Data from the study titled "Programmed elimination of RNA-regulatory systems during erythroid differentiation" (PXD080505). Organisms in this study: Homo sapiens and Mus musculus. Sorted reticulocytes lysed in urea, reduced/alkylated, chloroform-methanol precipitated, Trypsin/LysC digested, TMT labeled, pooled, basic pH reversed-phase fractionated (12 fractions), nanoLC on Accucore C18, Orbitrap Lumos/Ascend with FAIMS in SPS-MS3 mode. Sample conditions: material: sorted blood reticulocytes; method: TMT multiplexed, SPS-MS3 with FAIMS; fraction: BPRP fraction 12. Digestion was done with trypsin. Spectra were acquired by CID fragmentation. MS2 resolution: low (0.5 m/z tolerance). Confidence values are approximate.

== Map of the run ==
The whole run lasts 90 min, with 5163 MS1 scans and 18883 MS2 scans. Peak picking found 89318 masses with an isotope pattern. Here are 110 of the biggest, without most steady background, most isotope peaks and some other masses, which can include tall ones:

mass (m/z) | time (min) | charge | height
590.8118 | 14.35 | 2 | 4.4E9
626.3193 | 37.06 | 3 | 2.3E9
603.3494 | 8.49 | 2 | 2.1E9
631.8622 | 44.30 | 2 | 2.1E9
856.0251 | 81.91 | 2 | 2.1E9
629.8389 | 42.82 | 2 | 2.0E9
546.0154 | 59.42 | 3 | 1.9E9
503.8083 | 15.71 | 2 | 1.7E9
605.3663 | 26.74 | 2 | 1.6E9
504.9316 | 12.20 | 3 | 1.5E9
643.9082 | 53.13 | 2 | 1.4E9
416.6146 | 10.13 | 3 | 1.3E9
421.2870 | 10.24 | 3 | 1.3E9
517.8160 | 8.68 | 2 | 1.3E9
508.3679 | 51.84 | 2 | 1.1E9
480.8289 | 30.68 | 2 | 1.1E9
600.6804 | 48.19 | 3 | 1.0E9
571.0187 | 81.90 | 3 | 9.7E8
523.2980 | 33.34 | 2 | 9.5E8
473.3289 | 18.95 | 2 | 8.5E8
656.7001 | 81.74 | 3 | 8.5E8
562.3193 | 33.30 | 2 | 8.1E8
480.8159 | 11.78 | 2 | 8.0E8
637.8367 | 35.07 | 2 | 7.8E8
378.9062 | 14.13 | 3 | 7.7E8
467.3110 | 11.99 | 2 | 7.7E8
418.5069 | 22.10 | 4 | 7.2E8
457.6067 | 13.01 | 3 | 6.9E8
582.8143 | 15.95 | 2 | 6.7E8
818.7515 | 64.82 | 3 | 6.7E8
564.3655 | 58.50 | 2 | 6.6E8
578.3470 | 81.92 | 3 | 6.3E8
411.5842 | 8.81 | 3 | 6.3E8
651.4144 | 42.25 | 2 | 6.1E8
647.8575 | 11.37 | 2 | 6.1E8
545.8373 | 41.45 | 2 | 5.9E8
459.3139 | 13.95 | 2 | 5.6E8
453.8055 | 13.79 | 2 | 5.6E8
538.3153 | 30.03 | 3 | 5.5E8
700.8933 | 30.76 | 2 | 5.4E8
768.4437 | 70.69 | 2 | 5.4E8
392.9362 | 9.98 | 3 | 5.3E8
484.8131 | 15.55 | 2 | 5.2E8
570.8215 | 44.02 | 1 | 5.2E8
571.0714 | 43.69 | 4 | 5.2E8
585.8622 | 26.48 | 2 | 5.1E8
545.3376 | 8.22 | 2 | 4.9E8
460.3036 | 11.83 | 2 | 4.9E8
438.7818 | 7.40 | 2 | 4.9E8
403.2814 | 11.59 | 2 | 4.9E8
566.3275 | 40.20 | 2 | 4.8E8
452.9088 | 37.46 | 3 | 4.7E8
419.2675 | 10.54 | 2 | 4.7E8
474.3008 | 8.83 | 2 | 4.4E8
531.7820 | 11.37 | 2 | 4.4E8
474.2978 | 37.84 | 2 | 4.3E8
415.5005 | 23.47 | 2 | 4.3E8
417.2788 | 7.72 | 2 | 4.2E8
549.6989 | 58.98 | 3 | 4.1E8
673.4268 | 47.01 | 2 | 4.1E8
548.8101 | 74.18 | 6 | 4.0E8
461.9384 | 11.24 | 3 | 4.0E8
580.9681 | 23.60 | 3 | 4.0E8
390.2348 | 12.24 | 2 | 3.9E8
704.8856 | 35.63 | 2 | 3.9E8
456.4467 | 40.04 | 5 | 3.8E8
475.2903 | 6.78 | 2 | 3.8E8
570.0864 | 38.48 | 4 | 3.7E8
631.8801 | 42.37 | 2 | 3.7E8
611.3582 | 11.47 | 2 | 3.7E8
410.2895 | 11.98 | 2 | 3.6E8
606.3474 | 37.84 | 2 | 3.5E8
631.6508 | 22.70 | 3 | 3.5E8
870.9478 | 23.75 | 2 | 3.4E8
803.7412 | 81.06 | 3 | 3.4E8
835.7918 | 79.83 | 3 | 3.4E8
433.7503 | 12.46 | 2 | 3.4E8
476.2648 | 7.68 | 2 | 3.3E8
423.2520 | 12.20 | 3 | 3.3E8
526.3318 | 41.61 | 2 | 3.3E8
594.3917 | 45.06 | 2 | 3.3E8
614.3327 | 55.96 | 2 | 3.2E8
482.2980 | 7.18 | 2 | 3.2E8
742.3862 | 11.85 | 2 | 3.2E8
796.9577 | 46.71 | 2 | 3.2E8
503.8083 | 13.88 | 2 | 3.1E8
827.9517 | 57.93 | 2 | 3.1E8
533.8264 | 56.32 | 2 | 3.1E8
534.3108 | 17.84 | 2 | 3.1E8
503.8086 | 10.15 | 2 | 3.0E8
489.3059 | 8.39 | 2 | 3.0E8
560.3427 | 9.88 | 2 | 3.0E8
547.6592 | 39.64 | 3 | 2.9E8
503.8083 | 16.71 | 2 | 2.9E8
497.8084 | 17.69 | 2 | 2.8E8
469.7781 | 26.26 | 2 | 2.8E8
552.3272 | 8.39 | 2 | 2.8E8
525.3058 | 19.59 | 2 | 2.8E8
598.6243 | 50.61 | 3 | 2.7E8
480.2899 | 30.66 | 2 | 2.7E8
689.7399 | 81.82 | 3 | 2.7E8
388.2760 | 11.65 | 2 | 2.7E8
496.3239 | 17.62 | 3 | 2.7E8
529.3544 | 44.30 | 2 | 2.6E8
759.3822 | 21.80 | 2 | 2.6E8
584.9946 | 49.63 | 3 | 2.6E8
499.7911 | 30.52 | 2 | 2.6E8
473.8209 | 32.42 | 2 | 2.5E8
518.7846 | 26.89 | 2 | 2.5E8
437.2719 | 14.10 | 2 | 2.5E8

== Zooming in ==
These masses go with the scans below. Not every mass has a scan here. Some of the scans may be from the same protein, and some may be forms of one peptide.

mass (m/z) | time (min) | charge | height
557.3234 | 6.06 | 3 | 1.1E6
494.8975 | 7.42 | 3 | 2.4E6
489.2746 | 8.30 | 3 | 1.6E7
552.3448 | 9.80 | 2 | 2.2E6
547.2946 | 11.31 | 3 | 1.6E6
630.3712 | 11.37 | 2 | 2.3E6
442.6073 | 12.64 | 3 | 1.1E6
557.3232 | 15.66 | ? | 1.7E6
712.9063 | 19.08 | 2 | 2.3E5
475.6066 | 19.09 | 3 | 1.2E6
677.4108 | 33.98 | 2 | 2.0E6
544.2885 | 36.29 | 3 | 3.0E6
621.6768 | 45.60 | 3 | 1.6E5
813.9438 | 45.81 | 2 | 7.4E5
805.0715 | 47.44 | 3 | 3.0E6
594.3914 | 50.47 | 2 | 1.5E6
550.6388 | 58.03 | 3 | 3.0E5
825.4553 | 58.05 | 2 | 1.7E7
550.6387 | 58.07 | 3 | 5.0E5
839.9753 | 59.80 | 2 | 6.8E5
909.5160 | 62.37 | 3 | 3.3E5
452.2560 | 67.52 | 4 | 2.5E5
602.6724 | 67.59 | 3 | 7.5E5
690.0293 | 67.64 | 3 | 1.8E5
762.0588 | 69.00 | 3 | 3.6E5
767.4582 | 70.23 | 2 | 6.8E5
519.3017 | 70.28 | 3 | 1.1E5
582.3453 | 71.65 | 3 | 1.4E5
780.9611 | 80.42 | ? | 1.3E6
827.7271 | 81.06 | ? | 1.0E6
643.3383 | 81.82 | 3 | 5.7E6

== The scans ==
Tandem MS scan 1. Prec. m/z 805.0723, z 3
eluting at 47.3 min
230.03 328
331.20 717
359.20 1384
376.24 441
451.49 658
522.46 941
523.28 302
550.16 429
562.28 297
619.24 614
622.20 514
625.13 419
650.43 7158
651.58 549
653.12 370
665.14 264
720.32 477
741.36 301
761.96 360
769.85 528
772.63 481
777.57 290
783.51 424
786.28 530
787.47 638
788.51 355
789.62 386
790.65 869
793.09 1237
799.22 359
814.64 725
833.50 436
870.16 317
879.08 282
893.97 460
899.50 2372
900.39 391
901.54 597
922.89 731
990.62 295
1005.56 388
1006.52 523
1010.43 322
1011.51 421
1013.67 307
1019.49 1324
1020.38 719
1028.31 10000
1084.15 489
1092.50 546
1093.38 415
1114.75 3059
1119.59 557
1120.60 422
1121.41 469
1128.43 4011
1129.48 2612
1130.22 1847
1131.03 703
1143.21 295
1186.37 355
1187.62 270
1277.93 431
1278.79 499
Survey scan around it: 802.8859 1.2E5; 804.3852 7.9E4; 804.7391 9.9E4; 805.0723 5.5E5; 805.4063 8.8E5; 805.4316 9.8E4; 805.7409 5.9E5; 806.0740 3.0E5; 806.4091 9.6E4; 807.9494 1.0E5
Best hit: no confident match

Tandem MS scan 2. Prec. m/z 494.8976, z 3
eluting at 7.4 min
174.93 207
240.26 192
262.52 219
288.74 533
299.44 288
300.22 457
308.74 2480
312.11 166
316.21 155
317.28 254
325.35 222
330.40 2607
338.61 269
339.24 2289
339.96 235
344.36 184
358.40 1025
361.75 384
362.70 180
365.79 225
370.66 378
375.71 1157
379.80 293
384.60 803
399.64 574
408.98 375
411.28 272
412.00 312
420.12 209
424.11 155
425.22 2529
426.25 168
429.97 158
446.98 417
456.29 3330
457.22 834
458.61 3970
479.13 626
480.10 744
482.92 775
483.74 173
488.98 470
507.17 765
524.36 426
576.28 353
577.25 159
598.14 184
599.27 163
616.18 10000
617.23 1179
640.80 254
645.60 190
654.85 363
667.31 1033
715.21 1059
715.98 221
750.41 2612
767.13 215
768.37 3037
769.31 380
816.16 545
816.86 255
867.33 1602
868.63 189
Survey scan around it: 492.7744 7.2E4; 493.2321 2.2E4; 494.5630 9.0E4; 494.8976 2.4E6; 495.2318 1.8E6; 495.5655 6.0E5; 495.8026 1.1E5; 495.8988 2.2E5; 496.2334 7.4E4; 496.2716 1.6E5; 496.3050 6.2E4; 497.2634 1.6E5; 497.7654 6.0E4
Best hit: [TMT6plex]-NYC[Carbamidomethyl]TVC[Carbamidomethyl]GSHR - 0.99
Explained peaks: y(1) 174.93 | y(5)(2+) 308.74 | y(6)(2+) 358.40 | b(4)(2+) 384.60 | b(5)-18(2+) 425.22 | y(4) 456.29 | y(4) M+1 457.22 | a(2) 479.13 | b(2) 507.17 | y(5) 616.18 | y(5) M+1 617.23 | b(9)(2+) 654.85 | b(3) 667.31 | y(6) 715.21 | b(4)-18 750.41 | b(4) 768.37 | b(4) M+1 769.31 | y(7) 816.16 | b(5) 867.33

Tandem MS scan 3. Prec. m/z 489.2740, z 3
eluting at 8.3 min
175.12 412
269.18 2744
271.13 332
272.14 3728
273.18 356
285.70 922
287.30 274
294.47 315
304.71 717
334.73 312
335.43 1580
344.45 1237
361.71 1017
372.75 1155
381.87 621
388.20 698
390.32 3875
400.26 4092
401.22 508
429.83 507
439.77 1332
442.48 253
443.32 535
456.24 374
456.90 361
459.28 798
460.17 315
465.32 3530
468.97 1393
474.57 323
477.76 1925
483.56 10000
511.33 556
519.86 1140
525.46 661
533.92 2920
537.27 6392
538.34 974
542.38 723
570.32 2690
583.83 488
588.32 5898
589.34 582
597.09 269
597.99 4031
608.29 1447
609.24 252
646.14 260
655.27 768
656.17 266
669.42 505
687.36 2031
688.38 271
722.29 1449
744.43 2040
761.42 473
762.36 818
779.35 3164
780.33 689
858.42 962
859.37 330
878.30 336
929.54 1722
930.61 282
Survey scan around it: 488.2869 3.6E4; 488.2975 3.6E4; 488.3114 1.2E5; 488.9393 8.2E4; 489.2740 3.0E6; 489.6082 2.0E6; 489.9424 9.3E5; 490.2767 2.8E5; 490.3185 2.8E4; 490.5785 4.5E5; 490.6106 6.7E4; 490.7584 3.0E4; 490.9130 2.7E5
Best hit: [TMT6plex]-GTVTVGNAHQPR - 0.99
Explained peaks: y(1) 175.12 | y(4)(2+) 269.18 | y(2) 272.14 | b(1) 287.30 | y(5)(2+) 304.71 | y(6)(2+) 361.71 | b(6)(2+) 372.75 | b(2) 388.20 | y(7)(2+) 390.32 | y(3) 400.26 | y(3) M+1 401.22 | b(7)(2+) 429.83 | y(8)(2+) 439.77 | b(8)-18(2+) 456.24 | a(3) 459.28 | b(8)(2+) 465.32 | precursor-18(3+) 483.56 | b(9)(2+) 533.92 | y(4) 537.27 | y(4) M+1 538.34 | b(4)-18 570.32 | b(4) 588.32 | b(4) M+1 589.34 | b(10)(2+) 597.99 | y(5) 608.29 | y(5) M+1 609.24 | b(5)-18 669.42 | b(5) 687.36 | b(5) M+1 688.38 | y(6) 722.29 | b(6) 744.43 | y(7)-17 762.36 | y(7) 779.35 | y(7) M+1 780.33 | b(7) 858.42 | b(7) M+1 859.37 | b(8) 929.54 | b(8) M+1 930.61

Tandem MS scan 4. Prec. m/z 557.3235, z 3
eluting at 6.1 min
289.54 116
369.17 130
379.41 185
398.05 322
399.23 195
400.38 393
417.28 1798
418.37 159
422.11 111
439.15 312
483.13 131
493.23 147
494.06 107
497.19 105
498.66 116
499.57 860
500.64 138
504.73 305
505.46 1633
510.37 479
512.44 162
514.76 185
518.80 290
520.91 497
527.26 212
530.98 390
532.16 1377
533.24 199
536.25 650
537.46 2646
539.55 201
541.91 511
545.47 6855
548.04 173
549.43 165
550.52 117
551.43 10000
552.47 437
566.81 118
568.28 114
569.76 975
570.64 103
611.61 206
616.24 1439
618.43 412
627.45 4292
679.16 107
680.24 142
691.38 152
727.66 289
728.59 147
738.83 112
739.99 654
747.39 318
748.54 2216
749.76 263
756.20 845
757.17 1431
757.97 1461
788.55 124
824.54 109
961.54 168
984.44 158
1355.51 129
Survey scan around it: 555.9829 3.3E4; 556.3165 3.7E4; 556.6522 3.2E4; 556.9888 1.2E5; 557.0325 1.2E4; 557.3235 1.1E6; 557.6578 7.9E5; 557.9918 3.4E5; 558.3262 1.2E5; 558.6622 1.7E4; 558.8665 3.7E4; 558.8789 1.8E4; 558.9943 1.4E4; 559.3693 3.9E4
Best hit: [TMT6plex]-K[TMT6plex]K[TMT6plex]GDDQNR and a sodium ion in place of a proton (+21.982 Da), position not fixed by the fragments - 0.90
Explained peaks: y(3) 417.28 | y(3) M+1 418.37 | b(7)(3+) 499.57 | y(4) 532.16 | y(4) M+1 533.24 | precursor-18(3+) 551.43 | b(4)(2+) 569.76 | b(5)-18(2+) 618.43 | b(5)(2+) 627.45 | b(7)(2+) 748.54

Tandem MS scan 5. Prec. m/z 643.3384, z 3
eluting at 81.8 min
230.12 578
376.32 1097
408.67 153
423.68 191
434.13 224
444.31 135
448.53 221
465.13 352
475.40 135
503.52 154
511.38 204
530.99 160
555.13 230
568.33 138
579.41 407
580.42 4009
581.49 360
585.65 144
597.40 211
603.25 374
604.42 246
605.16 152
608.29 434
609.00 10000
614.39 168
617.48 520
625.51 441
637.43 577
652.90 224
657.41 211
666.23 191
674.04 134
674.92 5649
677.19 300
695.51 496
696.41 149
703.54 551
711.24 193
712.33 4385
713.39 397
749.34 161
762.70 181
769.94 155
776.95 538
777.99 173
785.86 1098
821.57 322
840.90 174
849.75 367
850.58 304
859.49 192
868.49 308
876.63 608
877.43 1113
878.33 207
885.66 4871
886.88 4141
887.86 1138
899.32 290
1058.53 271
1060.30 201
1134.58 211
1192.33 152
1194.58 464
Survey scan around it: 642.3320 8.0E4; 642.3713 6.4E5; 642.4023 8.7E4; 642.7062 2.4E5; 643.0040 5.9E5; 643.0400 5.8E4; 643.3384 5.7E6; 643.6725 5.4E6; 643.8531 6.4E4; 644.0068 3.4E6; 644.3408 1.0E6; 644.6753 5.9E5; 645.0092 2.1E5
Best hit: [TMT6plex]-GFYDGVMLVDGFK[TMT6plex] + a sodium ion in place of a proton (+21.982 Da) (site open) - 0.90
Explained peaks: y(1) 376.32 | b(2) 434.13 | b(3)-18 579.41 | y(3) 580.42 | y(3) M+1 581.49 | b(3) 597.40 | y(9)(2+) 609.00 | b(10)(2+) 674.92 | b(11)(2+) 703.54 | b(4) 712.33 | b(4) M+1 713.39 | b(12)(2+) 776.95 | y(12)(2+) 821.57 | b(6) 868.49

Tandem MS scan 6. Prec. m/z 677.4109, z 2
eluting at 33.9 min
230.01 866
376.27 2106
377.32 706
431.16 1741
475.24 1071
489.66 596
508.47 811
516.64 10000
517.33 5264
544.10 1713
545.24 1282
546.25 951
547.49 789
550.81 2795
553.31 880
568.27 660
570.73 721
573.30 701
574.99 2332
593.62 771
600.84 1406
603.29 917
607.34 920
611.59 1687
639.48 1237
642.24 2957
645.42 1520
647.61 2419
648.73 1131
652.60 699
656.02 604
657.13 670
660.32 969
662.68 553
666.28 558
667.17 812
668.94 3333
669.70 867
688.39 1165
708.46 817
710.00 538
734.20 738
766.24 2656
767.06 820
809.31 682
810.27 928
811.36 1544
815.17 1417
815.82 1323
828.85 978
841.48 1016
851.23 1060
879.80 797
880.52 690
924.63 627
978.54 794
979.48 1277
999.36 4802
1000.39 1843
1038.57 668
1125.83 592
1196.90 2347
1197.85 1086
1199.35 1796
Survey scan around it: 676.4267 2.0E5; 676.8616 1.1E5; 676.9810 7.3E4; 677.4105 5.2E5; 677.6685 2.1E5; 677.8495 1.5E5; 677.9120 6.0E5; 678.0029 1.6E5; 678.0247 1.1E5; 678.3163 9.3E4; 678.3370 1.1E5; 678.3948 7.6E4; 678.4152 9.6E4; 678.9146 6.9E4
Best hit: [TMT6plex]-SNLYTAVK[TMT6plex] - 0.99
Explained peaks: y(1) 376.27 | y(1) M+1 377.32 | b(2) 431.16 | y(2) 475.24 | a(3) 516.64 | b(3) 544.10 | y(4) 647.61 | y(4) M+1 648.73 | y(5) 810.27 | b(7) 978.54

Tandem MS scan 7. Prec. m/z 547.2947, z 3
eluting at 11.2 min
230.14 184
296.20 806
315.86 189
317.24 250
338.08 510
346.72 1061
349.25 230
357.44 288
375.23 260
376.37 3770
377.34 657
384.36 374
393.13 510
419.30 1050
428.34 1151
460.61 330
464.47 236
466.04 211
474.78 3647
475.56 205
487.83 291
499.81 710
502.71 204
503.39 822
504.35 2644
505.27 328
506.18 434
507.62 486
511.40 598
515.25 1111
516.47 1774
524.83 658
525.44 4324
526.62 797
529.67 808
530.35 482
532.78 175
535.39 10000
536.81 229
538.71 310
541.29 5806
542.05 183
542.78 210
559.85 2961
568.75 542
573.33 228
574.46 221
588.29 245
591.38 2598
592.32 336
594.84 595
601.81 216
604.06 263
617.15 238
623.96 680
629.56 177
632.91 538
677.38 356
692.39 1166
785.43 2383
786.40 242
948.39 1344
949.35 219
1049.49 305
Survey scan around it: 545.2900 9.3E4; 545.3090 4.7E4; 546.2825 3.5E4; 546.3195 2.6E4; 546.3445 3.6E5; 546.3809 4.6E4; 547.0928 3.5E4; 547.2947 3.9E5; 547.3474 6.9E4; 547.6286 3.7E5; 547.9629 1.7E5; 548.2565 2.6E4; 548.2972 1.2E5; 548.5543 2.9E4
Best hit: [TMT6plex]-TDNGPAYTSQK[TMT6plex] - 0.99
Explained peaks: y(3)(2+) 296.20 | y(4)(2+) 346.72 | y(1) 376.37 | y(1) M+1 377.34 | y(5)-18(2+) 419.30 | y(5)(2+) or b(2)-18 428.34 | b(7)(2+) 474.78 | y(7)-18(2+) 503.39 | y(2) 504.35 | y(2) M+1 505.27 | b(8)-18(2+) 516.47 | b(8)(2+) 525.44 | b(9)-18(2+) 559.85 | b(9)(2+) 568.75 | y(3)-18 573.33 | y(3) 591.38 | y(3) M+1 592.32 | b(10)(2+) 632.91 | y(4) 692.39 | b(6) 785.43 | b(6) M+1 786.40 | b(7) 948.39 | b(7) M+1 949.35 | b(8) 1049.49

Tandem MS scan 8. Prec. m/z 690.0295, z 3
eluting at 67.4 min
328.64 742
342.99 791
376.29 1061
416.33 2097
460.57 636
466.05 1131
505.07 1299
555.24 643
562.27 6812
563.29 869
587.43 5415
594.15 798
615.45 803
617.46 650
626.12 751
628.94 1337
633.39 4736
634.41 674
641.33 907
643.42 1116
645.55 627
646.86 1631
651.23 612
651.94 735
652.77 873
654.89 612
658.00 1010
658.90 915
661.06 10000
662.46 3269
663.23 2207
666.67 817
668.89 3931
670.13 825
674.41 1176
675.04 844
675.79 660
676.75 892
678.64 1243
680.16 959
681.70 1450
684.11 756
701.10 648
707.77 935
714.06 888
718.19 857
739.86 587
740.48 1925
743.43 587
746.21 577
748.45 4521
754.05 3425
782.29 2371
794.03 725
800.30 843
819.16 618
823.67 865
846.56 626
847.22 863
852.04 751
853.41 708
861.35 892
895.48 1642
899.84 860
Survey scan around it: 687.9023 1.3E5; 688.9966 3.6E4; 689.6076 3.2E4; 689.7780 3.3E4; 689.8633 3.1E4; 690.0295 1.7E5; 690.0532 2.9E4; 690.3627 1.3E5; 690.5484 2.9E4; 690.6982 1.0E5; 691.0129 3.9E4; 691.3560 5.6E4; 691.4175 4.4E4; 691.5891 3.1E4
Best hit: [TMT6plex]-VM[Oxidation]AHFVENFWGEK[TMT6plex] - 0.98
Explained peaks: y(1) 376.29 | b(5)(2+) 416.33 | b(6)(2+) 466.05 | y(3) 562.27 | y(3) M+1 563.29 | b(8)(2+) 587.43 | b(9)(2+) 661.06 | y(4) 748.45 | b(10)(2+) 754.05 | b(11)(2+) 782.29 | b(12)(2+) 847.22 | y(5) 895.48

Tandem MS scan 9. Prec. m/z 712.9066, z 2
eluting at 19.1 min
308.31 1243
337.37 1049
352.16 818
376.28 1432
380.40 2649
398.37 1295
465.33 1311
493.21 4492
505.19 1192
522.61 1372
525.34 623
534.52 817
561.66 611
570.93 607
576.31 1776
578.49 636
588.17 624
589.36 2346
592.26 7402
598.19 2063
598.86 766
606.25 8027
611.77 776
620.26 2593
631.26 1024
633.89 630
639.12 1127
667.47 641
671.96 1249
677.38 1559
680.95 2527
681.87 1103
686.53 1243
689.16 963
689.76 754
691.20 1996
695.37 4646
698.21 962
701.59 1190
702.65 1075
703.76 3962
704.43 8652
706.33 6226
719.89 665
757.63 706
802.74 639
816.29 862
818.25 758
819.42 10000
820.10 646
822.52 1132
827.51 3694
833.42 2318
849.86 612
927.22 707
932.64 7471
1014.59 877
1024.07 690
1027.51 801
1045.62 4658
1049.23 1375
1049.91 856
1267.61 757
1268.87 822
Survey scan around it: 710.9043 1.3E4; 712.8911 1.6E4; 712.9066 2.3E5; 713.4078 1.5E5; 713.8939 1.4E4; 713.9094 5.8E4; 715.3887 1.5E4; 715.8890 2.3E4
Best hit: ANGHLLLNSEK[TMT6plex] - 0.99
Explained peaks: a(4) 352.16 | y(1) 376.28 | b(5) 493.21 | y(2) 505.19 | b(10)(2+) 525.34 | b(6)-18 588.17 | b(6)-17 589.36 | y(3) 592.26 | b(6) 606.25 | y(9)(2+) 620.26 | y(10)(2+) 677.38 | precursor-18(2+) 703.76 | y(4) 706.33 | y(5) 819.42 | b(8) 833.42 | y(6) 932.64 | y(7) 1045.62

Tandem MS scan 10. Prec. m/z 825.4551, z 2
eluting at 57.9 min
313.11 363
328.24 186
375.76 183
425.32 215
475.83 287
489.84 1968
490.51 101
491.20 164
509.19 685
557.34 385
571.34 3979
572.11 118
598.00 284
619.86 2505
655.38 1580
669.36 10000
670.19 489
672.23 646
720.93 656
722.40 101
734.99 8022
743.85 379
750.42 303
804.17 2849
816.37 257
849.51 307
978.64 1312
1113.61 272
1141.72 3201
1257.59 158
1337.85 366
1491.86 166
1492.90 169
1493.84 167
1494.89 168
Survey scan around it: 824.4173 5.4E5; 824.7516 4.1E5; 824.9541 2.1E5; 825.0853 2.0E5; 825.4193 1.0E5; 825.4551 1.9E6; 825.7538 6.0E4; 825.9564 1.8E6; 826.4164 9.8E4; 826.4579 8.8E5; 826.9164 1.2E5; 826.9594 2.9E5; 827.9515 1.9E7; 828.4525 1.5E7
Best hit: [TMT6plex]-YK[TMT6plex]VEYPVMY - 0.99
Explained peaks: y(2) 313.11 | b(4)(2+) 489.84 | y(4)-18 491.20 | y(4) 509.19 | b(5)(2+) 571.34 | b(6)(2+) 619.86 | b(7)(2+) 669.36 | y(5) 672.23 | b(8)(2+) 734.99 | b(2) 750.42 | precursor-18(2+) 816.37 | b(3) 849.51 | b(4) 978.64 | a(5) 1113.61 | b(5) 1141.72 | b(7) 1337.85

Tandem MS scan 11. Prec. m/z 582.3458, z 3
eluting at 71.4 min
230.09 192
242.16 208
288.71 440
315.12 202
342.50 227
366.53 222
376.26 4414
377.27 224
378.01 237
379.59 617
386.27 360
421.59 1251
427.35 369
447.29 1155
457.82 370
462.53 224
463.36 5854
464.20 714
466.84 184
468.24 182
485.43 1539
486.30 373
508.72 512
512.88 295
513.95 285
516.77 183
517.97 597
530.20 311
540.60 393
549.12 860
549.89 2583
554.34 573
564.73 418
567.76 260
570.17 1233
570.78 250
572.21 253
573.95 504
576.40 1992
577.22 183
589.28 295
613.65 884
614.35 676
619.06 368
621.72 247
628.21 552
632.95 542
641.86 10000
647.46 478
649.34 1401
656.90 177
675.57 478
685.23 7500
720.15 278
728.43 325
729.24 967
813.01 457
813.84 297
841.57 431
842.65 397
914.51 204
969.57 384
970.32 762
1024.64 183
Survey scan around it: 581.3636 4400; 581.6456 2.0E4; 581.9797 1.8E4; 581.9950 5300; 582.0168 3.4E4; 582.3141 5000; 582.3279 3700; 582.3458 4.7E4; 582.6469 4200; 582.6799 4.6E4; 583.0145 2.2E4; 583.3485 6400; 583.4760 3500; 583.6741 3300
Best hit: [TMT6plex]-GVVQ[Deamidated]DLQQAISK[TMT6plex] - 0.65; else [TMT6plex]-GVVQDLQQ[Deamidated]AISK[TMT6plex] - 0.20; else [TMT6plex]-GVVQDLQ[Deamidated]QAISK[TMT6plex] - 0.15
Too few site-determining ions to place the modification firmly.
Explained peaks under the best match: y(3)(2+) 288.71 | y(1) 376.26 | y(1) M+1 377.27 | b(2) 386.27 | b(6)(2+) 421.59 | y(2) 463.36 | y(2) M+1 464.20 | b(3) 485.43 | b(3) M+1 486.30 | b(8)(2+) 549.89 | y(3) 576.40 | y(3) M+1 577.22 | b(4) 614.35 | b(10)(2+) 641.86 | y(4) 647.46 | b(11)(2+) 685.23

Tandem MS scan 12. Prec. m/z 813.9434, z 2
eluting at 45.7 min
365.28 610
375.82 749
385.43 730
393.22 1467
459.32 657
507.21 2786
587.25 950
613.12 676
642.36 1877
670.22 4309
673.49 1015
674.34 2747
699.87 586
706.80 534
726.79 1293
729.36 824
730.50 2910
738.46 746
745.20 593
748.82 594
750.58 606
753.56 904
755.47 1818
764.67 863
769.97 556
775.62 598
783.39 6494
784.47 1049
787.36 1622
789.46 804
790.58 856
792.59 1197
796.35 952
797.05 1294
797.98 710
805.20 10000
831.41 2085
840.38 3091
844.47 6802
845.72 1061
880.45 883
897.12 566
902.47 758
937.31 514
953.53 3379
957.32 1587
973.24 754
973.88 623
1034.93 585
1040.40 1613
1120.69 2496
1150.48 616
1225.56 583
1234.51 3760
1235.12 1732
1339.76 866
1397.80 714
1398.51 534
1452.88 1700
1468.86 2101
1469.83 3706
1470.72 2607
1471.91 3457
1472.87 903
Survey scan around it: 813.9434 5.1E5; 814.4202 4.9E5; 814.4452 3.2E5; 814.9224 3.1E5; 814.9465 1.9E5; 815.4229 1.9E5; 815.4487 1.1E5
Best hit: [TMT6plex]-YNYIGLSQGNLR - 0.99
Explained peaks: a(1) 365.28 | b(1) 393.22 | y(4) 459.32 | b(2) 507.21 | y(5) 587.25 | a(3) 642.36 | b(3) 670.22 | y(6) 674.34 | a(4) 755.47 | b(4) 783.39 | b(4) M+1 784.47 | y(7) 787.36 | precursor-18(2+) 805.20 | b(5) 840.38 | y(8) 844.47 | b(6) 953.53 | b(7) 1040.40 | y(10) 1120.69 | b(8)-18 1150.48 | b(9) 1225.56 | y(11) 1234.51 | b(10) 1339.76 | b(11) 1452.88

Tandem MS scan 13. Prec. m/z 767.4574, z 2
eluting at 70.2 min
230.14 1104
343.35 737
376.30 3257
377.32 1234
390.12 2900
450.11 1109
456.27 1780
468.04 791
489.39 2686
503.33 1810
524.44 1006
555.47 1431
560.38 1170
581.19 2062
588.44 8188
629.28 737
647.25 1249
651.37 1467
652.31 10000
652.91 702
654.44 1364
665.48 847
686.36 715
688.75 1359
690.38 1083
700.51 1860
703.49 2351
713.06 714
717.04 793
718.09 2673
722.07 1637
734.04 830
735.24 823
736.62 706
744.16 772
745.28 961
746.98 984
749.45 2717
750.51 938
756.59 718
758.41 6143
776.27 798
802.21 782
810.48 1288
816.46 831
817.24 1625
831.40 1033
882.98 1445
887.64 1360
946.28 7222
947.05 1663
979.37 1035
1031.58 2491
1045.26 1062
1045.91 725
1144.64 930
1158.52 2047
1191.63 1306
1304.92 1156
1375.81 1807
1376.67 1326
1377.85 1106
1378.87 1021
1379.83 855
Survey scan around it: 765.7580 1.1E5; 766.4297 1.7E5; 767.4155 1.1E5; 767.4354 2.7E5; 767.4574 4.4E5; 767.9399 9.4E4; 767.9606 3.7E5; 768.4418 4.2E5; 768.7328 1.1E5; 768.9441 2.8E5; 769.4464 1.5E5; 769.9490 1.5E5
Best hit: [TMT6plex]-C[Carbamidomethyl]LGSALDVIK[TMT6plex] - 0.99
Explained peaks: y(1) 376.30 | b(1) 390.12 | y(2) 489.39 | b(2) 503.33 | b(3) 560.38 | y(3) 588.44 | b(4)-18 629.28 | b(4) 647.25 | y(4)-17 686.36 | a(5) 690.38 | y(4) 703.49 | precursor-18(2+) 758.41 | y(5) 816.46 | b(6) 831.40 | y(6) 887.64 | y(8) 1031.58 | y(9) 1144.64 | b(9) 1158.52

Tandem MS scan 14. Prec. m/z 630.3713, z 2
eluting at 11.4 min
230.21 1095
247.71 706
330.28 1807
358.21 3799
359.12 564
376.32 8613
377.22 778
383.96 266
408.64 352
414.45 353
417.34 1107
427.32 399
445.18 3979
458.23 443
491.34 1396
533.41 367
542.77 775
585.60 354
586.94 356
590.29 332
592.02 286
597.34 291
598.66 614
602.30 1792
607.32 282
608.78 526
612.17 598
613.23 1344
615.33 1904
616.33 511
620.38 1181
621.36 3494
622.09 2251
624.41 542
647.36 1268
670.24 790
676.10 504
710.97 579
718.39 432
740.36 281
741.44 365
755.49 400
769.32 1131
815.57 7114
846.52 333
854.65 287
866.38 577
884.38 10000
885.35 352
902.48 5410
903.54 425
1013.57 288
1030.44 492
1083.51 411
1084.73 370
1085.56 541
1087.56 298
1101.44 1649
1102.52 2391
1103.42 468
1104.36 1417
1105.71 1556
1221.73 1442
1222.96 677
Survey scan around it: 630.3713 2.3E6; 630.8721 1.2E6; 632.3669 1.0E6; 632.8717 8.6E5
Best hit: [TMT6plex]-QSPAGVDK[TMT6plex] - 0.99
Explained peaks: a(1) 330.28 | b(1) 358.21 | y(1) 376.32 | y(1) M+1 377.22 | a(2) 417.34 | b(2)-18 427.32 | b(2) 445.18 | y(2) 491.34 | y(3) 590.29 | b(4) 613.23 | precursor-18(2+) 621.36 | y(4) 647.36 | b(5) 670.24 | y(5) 718.39 | a(6) 741.44 | b(6) 769.32 | y(6) 815.57 | b(7)-18 866.38 | b(7) 884.38 | b(7) M+1 885.35 | y(7) 902.48 | y(7) M+1 903.54

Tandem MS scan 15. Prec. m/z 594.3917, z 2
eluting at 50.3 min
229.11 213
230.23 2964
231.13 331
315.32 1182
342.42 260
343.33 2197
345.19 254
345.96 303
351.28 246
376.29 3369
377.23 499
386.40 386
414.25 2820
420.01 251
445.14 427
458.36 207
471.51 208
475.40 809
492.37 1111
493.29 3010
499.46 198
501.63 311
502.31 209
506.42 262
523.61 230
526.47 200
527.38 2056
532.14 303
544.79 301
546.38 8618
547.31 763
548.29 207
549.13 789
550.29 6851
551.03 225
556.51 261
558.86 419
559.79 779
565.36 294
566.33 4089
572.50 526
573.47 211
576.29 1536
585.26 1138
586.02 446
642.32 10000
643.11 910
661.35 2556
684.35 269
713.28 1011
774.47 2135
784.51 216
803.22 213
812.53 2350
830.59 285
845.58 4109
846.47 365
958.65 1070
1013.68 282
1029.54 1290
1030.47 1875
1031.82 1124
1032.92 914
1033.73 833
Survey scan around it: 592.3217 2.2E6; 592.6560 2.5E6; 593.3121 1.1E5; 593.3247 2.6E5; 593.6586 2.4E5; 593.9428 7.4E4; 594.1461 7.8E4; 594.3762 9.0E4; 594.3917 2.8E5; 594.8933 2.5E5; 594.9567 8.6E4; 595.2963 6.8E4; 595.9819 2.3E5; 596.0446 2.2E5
Best hit: [TMT6plex]-IALDAVK[TMT6plex] - 0.98
Explained peaks: a(1) 315.32 | b(1) 343.33 | y(1) 376.29 | y(1) M+1 377.23 | a(2) 386.40 | b(2) 414.25 | y(2)-17 458.36 | y(2) 475.40 | a(3) 499.46 | b(3) 527.38 | y(3) 546.38 | y(3) M+1 547.31 | precursor-18(2+) 585.26 | b(4) 642.32 | y(4) 661.35 | y(5) 774.47 | a(6) 784.51 | b(6) 812.53 | y(6) 845.58 | y(6) M+1 846.47

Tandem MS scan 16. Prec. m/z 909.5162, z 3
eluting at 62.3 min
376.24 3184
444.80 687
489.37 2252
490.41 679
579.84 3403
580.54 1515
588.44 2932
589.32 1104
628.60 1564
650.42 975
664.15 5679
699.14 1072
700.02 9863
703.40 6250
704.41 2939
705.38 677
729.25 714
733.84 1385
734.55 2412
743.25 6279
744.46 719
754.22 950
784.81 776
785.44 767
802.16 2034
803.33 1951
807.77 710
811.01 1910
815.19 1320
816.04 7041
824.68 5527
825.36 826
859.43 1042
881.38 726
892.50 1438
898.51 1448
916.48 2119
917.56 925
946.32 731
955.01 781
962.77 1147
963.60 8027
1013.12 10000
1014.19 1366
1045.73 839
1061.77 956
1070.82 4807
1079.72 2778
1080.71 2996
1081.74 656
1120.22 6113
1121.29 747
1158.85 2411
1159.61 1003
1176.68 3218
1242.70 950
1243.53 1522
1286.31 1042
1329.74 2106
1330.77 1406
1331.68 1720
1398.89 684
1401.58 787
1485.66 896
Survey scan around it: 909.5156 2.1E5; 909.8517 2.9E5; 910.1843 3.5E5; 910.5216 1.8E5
Best hit: [TMT6plex]-K[TMT6plex]LSEQNPAASYYNVDVLK[TMT6plex] - 0.99
Explained peaks: y(1) 376.24 | y(2) 489.37 | y(2) M+1 490.41 | b(6)(2+) 579.84 | y(3) 588.44 | y(3) M+1 589.32 | b(7)(2+) 628.60 | b(8)(2+) 664.15 | y(4) 703.40 | y(4) M+1 704.41 | b(10)-18(2+) 733.84 | b(10)(2+) 743.25 | y(12)(2+) 784.81 | b(11)(2+) 824.68 | b(4)-18 or y(6)-18 898.51 | y(6) or b(4) 916.48 | y(17)(2+) 1070.82 | y(7) 1079.72 | b(6) 1158.85 | y(8) 1242.70 | y(9) 1329.74 | y(9) M+1 1330.77

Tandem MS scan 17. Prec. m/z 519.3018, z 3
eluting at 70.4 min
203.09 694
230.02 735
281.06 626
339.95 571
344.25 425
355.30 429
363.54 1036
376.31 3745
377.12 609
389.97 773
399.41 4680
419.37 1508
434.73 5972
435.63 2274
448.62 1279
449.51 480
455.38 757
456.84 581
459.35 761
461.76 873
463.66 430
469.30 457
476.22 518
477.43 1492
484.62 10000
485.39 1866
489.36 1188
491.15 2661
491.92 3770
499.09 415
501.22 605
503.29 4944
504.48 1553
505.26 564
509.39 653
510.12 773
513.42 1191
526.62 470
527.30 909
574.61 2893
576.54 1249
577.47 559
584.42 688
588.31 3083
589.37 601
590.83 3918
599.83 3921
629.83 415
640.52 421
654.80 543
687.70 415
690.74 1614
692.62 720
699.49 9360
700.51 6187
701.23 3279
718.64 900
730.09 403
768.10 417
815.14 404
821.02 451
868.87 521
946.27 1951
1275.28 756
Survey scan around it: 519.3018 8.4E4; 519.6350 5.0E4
Relative to scan 13, the neutral mass is about 21.98 Da heavier. Recurring here: that scan's b(2), y(1), y(2) and y(3).
Best hit: [TMT6plex]-C[Carbamidomethyl]LGSALDVIK[TMT6plex] plus a sodium ion in place of a proton (+21.982 Da), site not determined - 0.90
Explained peaks: y(4)(2+) 363.54 | y(1) 376.31 | y(1) M+1 377.12 | y(6)(2+) 455.38 | b(7)(2+) 484.62 | y(2) 489.36 | y(7)(2+) 499.09 | b(2) 503.29 | b(2) M+1 504.48 | precursor-18(3+) 513.42 | y(8)(2+) 527.30 | y(3) 588.31 | y(3) M+1 589.37 | b(9)(2+) 590.83

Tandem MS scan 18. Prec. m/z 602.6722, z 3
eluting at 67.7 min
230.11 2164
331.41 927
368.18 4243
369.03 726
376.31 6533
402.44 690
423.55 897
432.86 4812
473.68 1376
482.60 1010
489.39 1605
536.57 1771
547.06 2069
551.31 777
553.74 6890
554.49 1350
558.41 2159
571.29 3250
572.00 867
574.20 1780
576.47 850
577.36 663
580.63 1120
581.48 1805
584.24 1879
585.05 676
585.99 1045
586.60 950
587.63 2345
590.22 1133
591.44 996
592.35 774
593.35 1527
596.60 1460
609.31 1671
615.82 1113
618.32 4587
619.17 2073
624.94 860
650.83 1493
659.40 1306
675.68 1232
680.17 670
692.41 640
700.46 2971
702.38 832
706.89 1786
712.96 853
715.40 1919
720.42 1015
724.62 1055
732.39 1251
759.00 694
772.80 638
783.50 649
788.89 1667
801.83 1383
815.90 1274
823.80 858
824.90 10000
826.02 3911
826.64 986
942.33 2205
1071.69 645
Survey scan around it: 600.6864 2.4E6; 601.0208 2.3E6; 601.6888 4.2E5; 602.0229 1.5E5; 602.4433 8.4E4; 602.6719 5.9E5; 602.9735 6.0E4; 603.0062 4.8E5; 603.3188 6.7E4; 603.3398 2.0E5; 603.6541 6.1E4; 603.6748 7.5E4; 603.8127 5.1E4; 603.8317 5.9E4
Best hit: [TMT6plex]-ILDEIEEHSIK[TMT6plex] + a sodium ion in place of a proton (+21.982 Da) (site open) - 0.90
Explained peaks: y(1) 376.31 | y(5)(2+) 432.86 | y(2) 489.39 | y(7)(2+) 553.74 | y(3)-18 558.41 | b(3) 571.29 | y(3) 576.47 | b(8)(2+) 615.82 | y(8)(2+) 618.32 | b(9)(2+) 659.40 | b(4) 700.46 | b(10)-18(2+) 706.89 | y(10)(2+) 732.39

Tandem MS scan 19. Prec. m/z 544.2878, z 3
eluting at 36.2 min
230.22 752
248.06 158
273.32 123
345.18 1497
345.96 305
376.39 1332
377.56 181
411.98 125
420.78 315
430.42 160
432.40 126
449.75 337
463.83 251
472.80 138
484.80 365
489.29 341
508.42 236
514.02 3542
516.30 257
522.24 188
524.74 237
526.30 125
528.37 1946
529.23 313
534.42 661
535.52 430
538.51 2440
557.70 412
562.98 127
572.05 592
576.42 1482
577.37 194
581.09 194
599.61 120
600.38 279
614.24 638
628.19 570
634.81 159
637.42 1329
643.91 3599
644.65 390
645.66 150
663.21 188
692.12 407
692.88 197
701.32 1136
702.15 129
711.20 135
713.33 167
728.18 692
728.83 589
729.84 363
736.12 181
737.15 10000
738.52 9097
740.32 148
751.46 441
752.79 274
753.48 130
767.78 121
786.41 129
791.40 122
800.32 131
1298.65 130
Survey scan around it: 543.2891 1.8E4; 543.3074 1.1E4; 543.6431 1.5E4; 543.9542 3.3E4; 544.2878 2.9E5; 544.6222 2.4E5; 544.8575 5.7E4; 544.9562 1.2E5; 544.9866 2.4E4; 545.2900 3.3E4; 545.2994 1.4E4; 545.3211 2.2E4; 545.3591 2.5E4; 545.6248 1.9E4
Best hit: [TMT6plex]-DSAC[Carbamidomethyl]QLESLK[TMT6plex] with a sodium ion in place of a proton (+21.982 Da) (unlocalised) - 0.90
Explained peaks: b(1) 345.18 | y(1) 376.39 | y(1) M+1 377.56 | y(5)(2+) 420.78 | y(6)(2+) 484.80 | y(2) 489.29 | b(7)(2+) 528.37 | precursor-18(3+) 538.51 | b(8)(2+) 572.05 | y(3) 576.42 | y(3) M+1 577.37 | y(8)(2+) 600.38 | y(9)(2+) 643.91

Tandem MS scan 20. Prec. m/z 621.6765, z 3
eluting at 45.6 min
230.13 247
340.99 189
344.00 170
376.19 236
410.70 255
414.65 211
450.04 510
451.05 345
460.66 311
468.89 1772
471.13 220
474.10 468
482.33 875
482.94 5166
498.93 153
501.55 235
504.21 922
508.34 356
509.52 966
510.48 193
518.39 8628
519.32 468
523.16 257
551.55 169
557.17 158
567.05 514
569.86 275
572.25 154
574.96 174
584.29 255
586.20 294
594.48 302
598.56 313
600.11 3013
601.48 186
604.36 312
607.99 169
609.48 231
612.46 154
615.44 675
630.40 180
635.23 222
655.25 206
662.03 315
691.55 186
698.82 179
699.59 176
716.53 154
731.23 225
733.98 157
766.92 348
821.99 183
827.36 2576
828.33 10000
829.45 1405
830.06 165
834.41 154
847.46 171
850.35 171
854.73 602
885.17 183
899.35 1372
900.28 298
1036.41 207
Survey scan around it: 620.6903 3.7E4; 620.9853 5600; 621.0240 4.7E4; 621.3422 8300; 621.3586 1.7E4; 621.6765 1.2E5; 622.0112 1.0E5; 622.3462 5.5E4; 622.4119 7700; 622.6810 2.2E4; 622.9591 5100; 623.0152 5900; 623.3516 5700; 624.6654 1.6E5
Best hit: [TMT6plex]-VHGPLSNTPDFAK[TMT6plex], carrying a sodium ion in place of a proton (+21.982 Da) at an undetermined site - 0.90
Explained peaks: y(1) 376.19 | b(6)(2+) 410.70 | b(8)-18(2+) 509.52 | b(8)(2+) 518.39 | b(3) 523.16 | b(9)(2+) 567.05 | y(3) 594.48 | b(10)(2+) 635.23 | y(5) 828.33 | y(5) M+1 829.45

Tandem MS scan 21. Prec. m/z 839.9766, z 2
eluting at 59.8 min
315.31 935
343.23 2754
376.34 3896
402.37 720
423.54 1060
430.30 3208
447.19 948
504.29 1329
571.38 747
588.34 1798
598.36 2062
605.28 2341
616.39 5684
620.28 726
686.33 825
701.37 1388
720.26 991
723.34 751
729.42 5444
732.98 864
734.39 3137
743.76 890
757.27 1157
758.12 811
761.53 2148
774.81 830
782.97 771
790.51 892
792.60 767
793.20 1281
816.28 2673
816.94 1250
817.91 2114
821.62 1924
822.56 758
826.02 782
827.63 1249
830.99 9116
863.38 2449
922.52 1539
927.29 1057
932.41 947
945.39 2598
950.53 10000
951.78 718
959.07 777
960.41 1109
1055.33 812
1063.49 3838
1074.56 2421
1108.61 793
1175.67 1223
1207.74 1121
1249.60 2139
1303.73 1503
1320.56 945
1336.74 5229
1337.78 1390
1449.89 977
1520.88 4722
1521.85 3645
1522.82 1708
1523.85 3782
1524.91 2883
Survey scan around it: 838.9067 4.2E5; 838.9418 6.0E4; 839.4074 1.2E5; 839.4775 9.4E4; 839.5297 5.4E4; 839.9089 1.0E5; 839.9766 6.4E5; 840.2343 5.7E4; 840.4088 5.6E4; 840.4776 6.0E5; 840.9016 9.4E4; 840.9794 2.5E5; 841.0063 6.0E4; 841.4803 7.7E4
Best hit: [TMT6plex]-LSWISEETQK[TMT6plex] - 0.99
Explained peaks: a(1) 315.31 | b(1) 343.23 | y(1) 376.34 | a(2) 402.37 | b(2) 430.30 | y(2) 504.29 | a(3) or y(3)-17 588.34 | b(3)-18 598.36 | y(3) 605.28 | b(3) 616.39 | a(4) 701.37 | b(4) 729.42 | y(4) 734.39 | b(5) 816.28 | precursor-18(2+) 830.99 | y(5) 863.38 | y(6)-18 932.41 | b(6) 945.39 | y(6) 950.53 | y(7) 1063.49 | b(7) 1074.56 | b(8) 1175.67 | y(8) 1249.60 | b(9) 1303.73 | y(9) 1336.74 | y(9) M+1 1337.78

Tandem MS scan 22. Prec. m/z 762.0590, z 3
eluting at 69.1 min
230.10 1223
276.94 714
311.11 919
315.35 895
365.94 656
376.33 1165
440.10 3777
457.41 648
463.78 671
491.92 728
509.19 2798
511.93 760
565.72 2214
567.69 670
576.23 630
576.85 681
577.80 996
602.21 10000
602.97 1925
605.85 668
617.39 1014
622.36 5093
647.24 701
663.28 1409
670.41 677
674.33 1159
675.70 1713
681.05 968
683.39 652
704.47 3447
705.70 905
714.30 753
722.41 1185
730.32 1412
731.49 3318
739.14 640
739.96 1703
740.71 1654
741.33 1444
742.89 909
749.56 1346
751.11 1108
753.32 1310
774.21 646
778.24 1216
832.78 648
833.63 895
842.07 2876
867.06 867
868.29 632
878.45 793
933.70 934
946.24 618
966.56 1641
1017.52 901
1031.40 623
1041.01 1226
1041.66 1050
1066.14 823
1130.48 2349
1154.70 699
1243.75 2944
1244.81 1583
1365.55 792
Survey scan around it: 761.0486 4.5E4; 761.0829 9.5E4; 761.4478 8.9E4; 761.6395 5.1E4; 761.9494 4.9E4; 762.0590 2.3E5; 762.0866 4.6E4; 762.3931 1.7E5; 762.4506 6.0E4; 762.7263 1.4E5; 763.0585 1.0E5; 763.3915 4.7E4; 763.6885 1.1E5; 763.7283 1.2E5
Best hit: [TMT6plex]-NMIDAGDALIYM[Oxidation]EPEK[TMT6plex] - 0.99
Explained peaks: y(1) 376.33 | y(5)(2+) 440.10 | b(8)(2+) 509.19 | b(9)(2+) 565.72 | y(7)(2+) 577.80 | y(3) 602.21 | b(10)(2+) 622.36 | y(4)-17 714.30 | y(4) 731.49 | b(5) 774.21 | b(13)-18(2+) 832.78 | b(13)(2+) 842.07 | y(5) 878.45 | b(8) 1017.52 | y(6) 1041.66 | b(9) 1130.48 | y(7) 1154.70 | b(10) 1243.75 | b(10) M+1 1244.81

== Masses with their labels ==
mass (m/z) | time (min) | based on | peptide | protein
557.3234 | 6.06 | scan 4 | [TMT6plex]-K[TMT6plex]K[TMT6plex]GDDQNR with a sodium ion in place of a proton (+21.982 Da); the site is not settled | Cct3
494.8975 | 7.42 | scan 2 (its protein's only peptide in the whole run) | [TMT6plex]-NYC[Carbamidomethyl]TVC[Carbamidomethyl]GSHR | RIKEN cDNA 2700097O09 gene (Q6PGK3) (rests on one peptide)
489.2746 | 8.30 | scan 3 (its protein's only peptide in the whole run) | [TMT6plex]-GTVTVGNAHQPR | Usp45 (rests on one peptide)
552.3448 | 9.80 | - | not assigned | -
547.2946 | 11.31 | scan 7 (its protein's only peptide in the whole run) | [TMT6plex]-TDNGPAYTSQK[TMT6plex] | gag-pol (rests on one peptide)
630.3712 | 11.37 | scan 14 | [TMT6plex]-QSPAGVDK[TMT6plex] | Helb
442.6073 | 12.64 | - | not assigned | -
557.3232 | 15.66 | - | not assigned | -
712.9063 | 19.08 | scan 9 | ANGHLLLNSEK[TMT6plex] | Lars1
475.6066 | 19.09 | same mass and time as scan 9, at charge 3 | ANGHLLLNSEK[TMT6plex] | Lars1
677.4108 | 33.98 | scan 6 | [TMT6plex]-SNLYTAVK[TMT6plex] | Helb
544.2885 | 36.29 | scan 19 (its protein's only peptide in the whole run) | [TMT6plex]-DSAC[Carbamidomethyl]QLESLK[TMT6plex] + a sodium ion in place of a proton (+21.982 Da) (site open) | Rnh1 (rests on one peptide)
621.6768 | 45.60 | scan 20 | [TMT6plex]-VHGPLSNTPDFAK[TMT6plex] with a sodium ion in place of a proton (+21.982 Da) (unlocalised) | Kel
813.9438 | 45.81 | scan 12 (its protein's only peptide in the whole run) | [TMT6plex]-YNYIGLSQGNLR | Ranbp10 (rests on one peptide)
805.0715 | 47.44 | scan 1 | not assigned | -
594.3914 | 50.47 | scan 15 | [TMT6plex]-IALDAVK[TMT6plex] | Cct3
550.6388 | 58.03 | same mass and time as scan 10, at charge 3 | [TMT6plex]-YK[TMT6plex]VEYPVMY | Mgst3
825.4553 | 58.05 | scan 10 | [TMT6plex]-YK[TMT6plex]VEYPVMY | Mgst3
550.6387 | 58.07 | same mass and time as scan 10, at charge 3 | [TMT6plex]-YK[TMT6plex]VEYPVMY | Mgst3
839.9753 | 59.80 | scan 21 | [TMT6plex]-LSWISEETQK[TMT6plex] | Kel
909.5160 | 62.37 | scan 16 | [TMT6plex]-K[TMT6plex]LSEQNPAASYYNVDVLK[TMT6plex] | Fcho2
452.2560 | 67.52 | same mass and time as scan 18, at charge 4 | [TMT6plex]-ILDEIEEHSIK[TMT6plex] plus a sodium ion in place of a proton (+21.982 Da), site not determined | Septin2
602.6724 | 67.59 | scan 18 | [TMT6plex]-ILDEIEEHSIK[TMT6plex] plus a sodium ion in place of a proton (+21.982 Da), site not determined | Septin2
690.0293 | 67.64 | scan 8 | [TMT6plex]-VM[Oxidation]AHFVENFWGEK[TMT6plex] | Fcho2
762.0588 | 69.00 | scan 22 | [TMT6plex]-NMIDAGDALIYM[Oxidation]EPEK[TMT6plex] | Lars1
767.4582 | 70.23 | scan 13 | [TMT6plex]-C[Carbamidomethyl]LGSALDVIK[TMT6plex] | Synrg
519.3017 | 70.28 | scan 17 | [TMT6plex]-C[Carbamidomethyl]LGSALDVIK[TMT6plex] with a sodium ion in place of a proton (+21.982 Da) (unlocalised) | Synrg
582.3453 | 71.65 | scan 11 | [TMT6plex]-GVVQ[Deamidated]DLQQAISK[TMT6plex] (site uncertain) | Eef1d
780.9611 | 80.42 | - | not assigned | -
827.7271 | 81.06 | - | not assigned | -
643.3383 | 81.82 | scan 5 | [TMT6plex]-GFYDGVMLVDGFK[TMT6plex], carrying a sodium ion in place of a proton (+21.982 Da) at an undetermined site | Lars1

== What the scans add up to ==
- Scans 4 and 15: 2 peptides of T-complex protein 1 subunit gamma (Cct3, P80318). These scans cover residues 175-181 and 528-535 of its 545 residues.
- Scans 5, 9 and 22: 3 peptides of Leucine--tRNA ligase, cytoplasmic (Lars1, Q8BMJ2). These scans cover residues 473-485, 499-514 and 708-718 of its 1178 residues.
- Scans 6 and 14: 2 peptides of DNA helicase B (Helb, Q6NVF4). These scans cover residues 504-511 and 698-705 of its 1074 residues.
- Scans 8 and 16: 2 peptides of F-BAR domain only protein 2 (Fcho2, Q3UQN2). These scans cover residues 2-14 and 640-657 of its 809 residues.
- Scans 20 and 21: 2 peptides of Kell blood group glycoprotein homolog (Kel, Q9EQF2). These scans cover residues 438-447 and 682-694 of its 713 residues.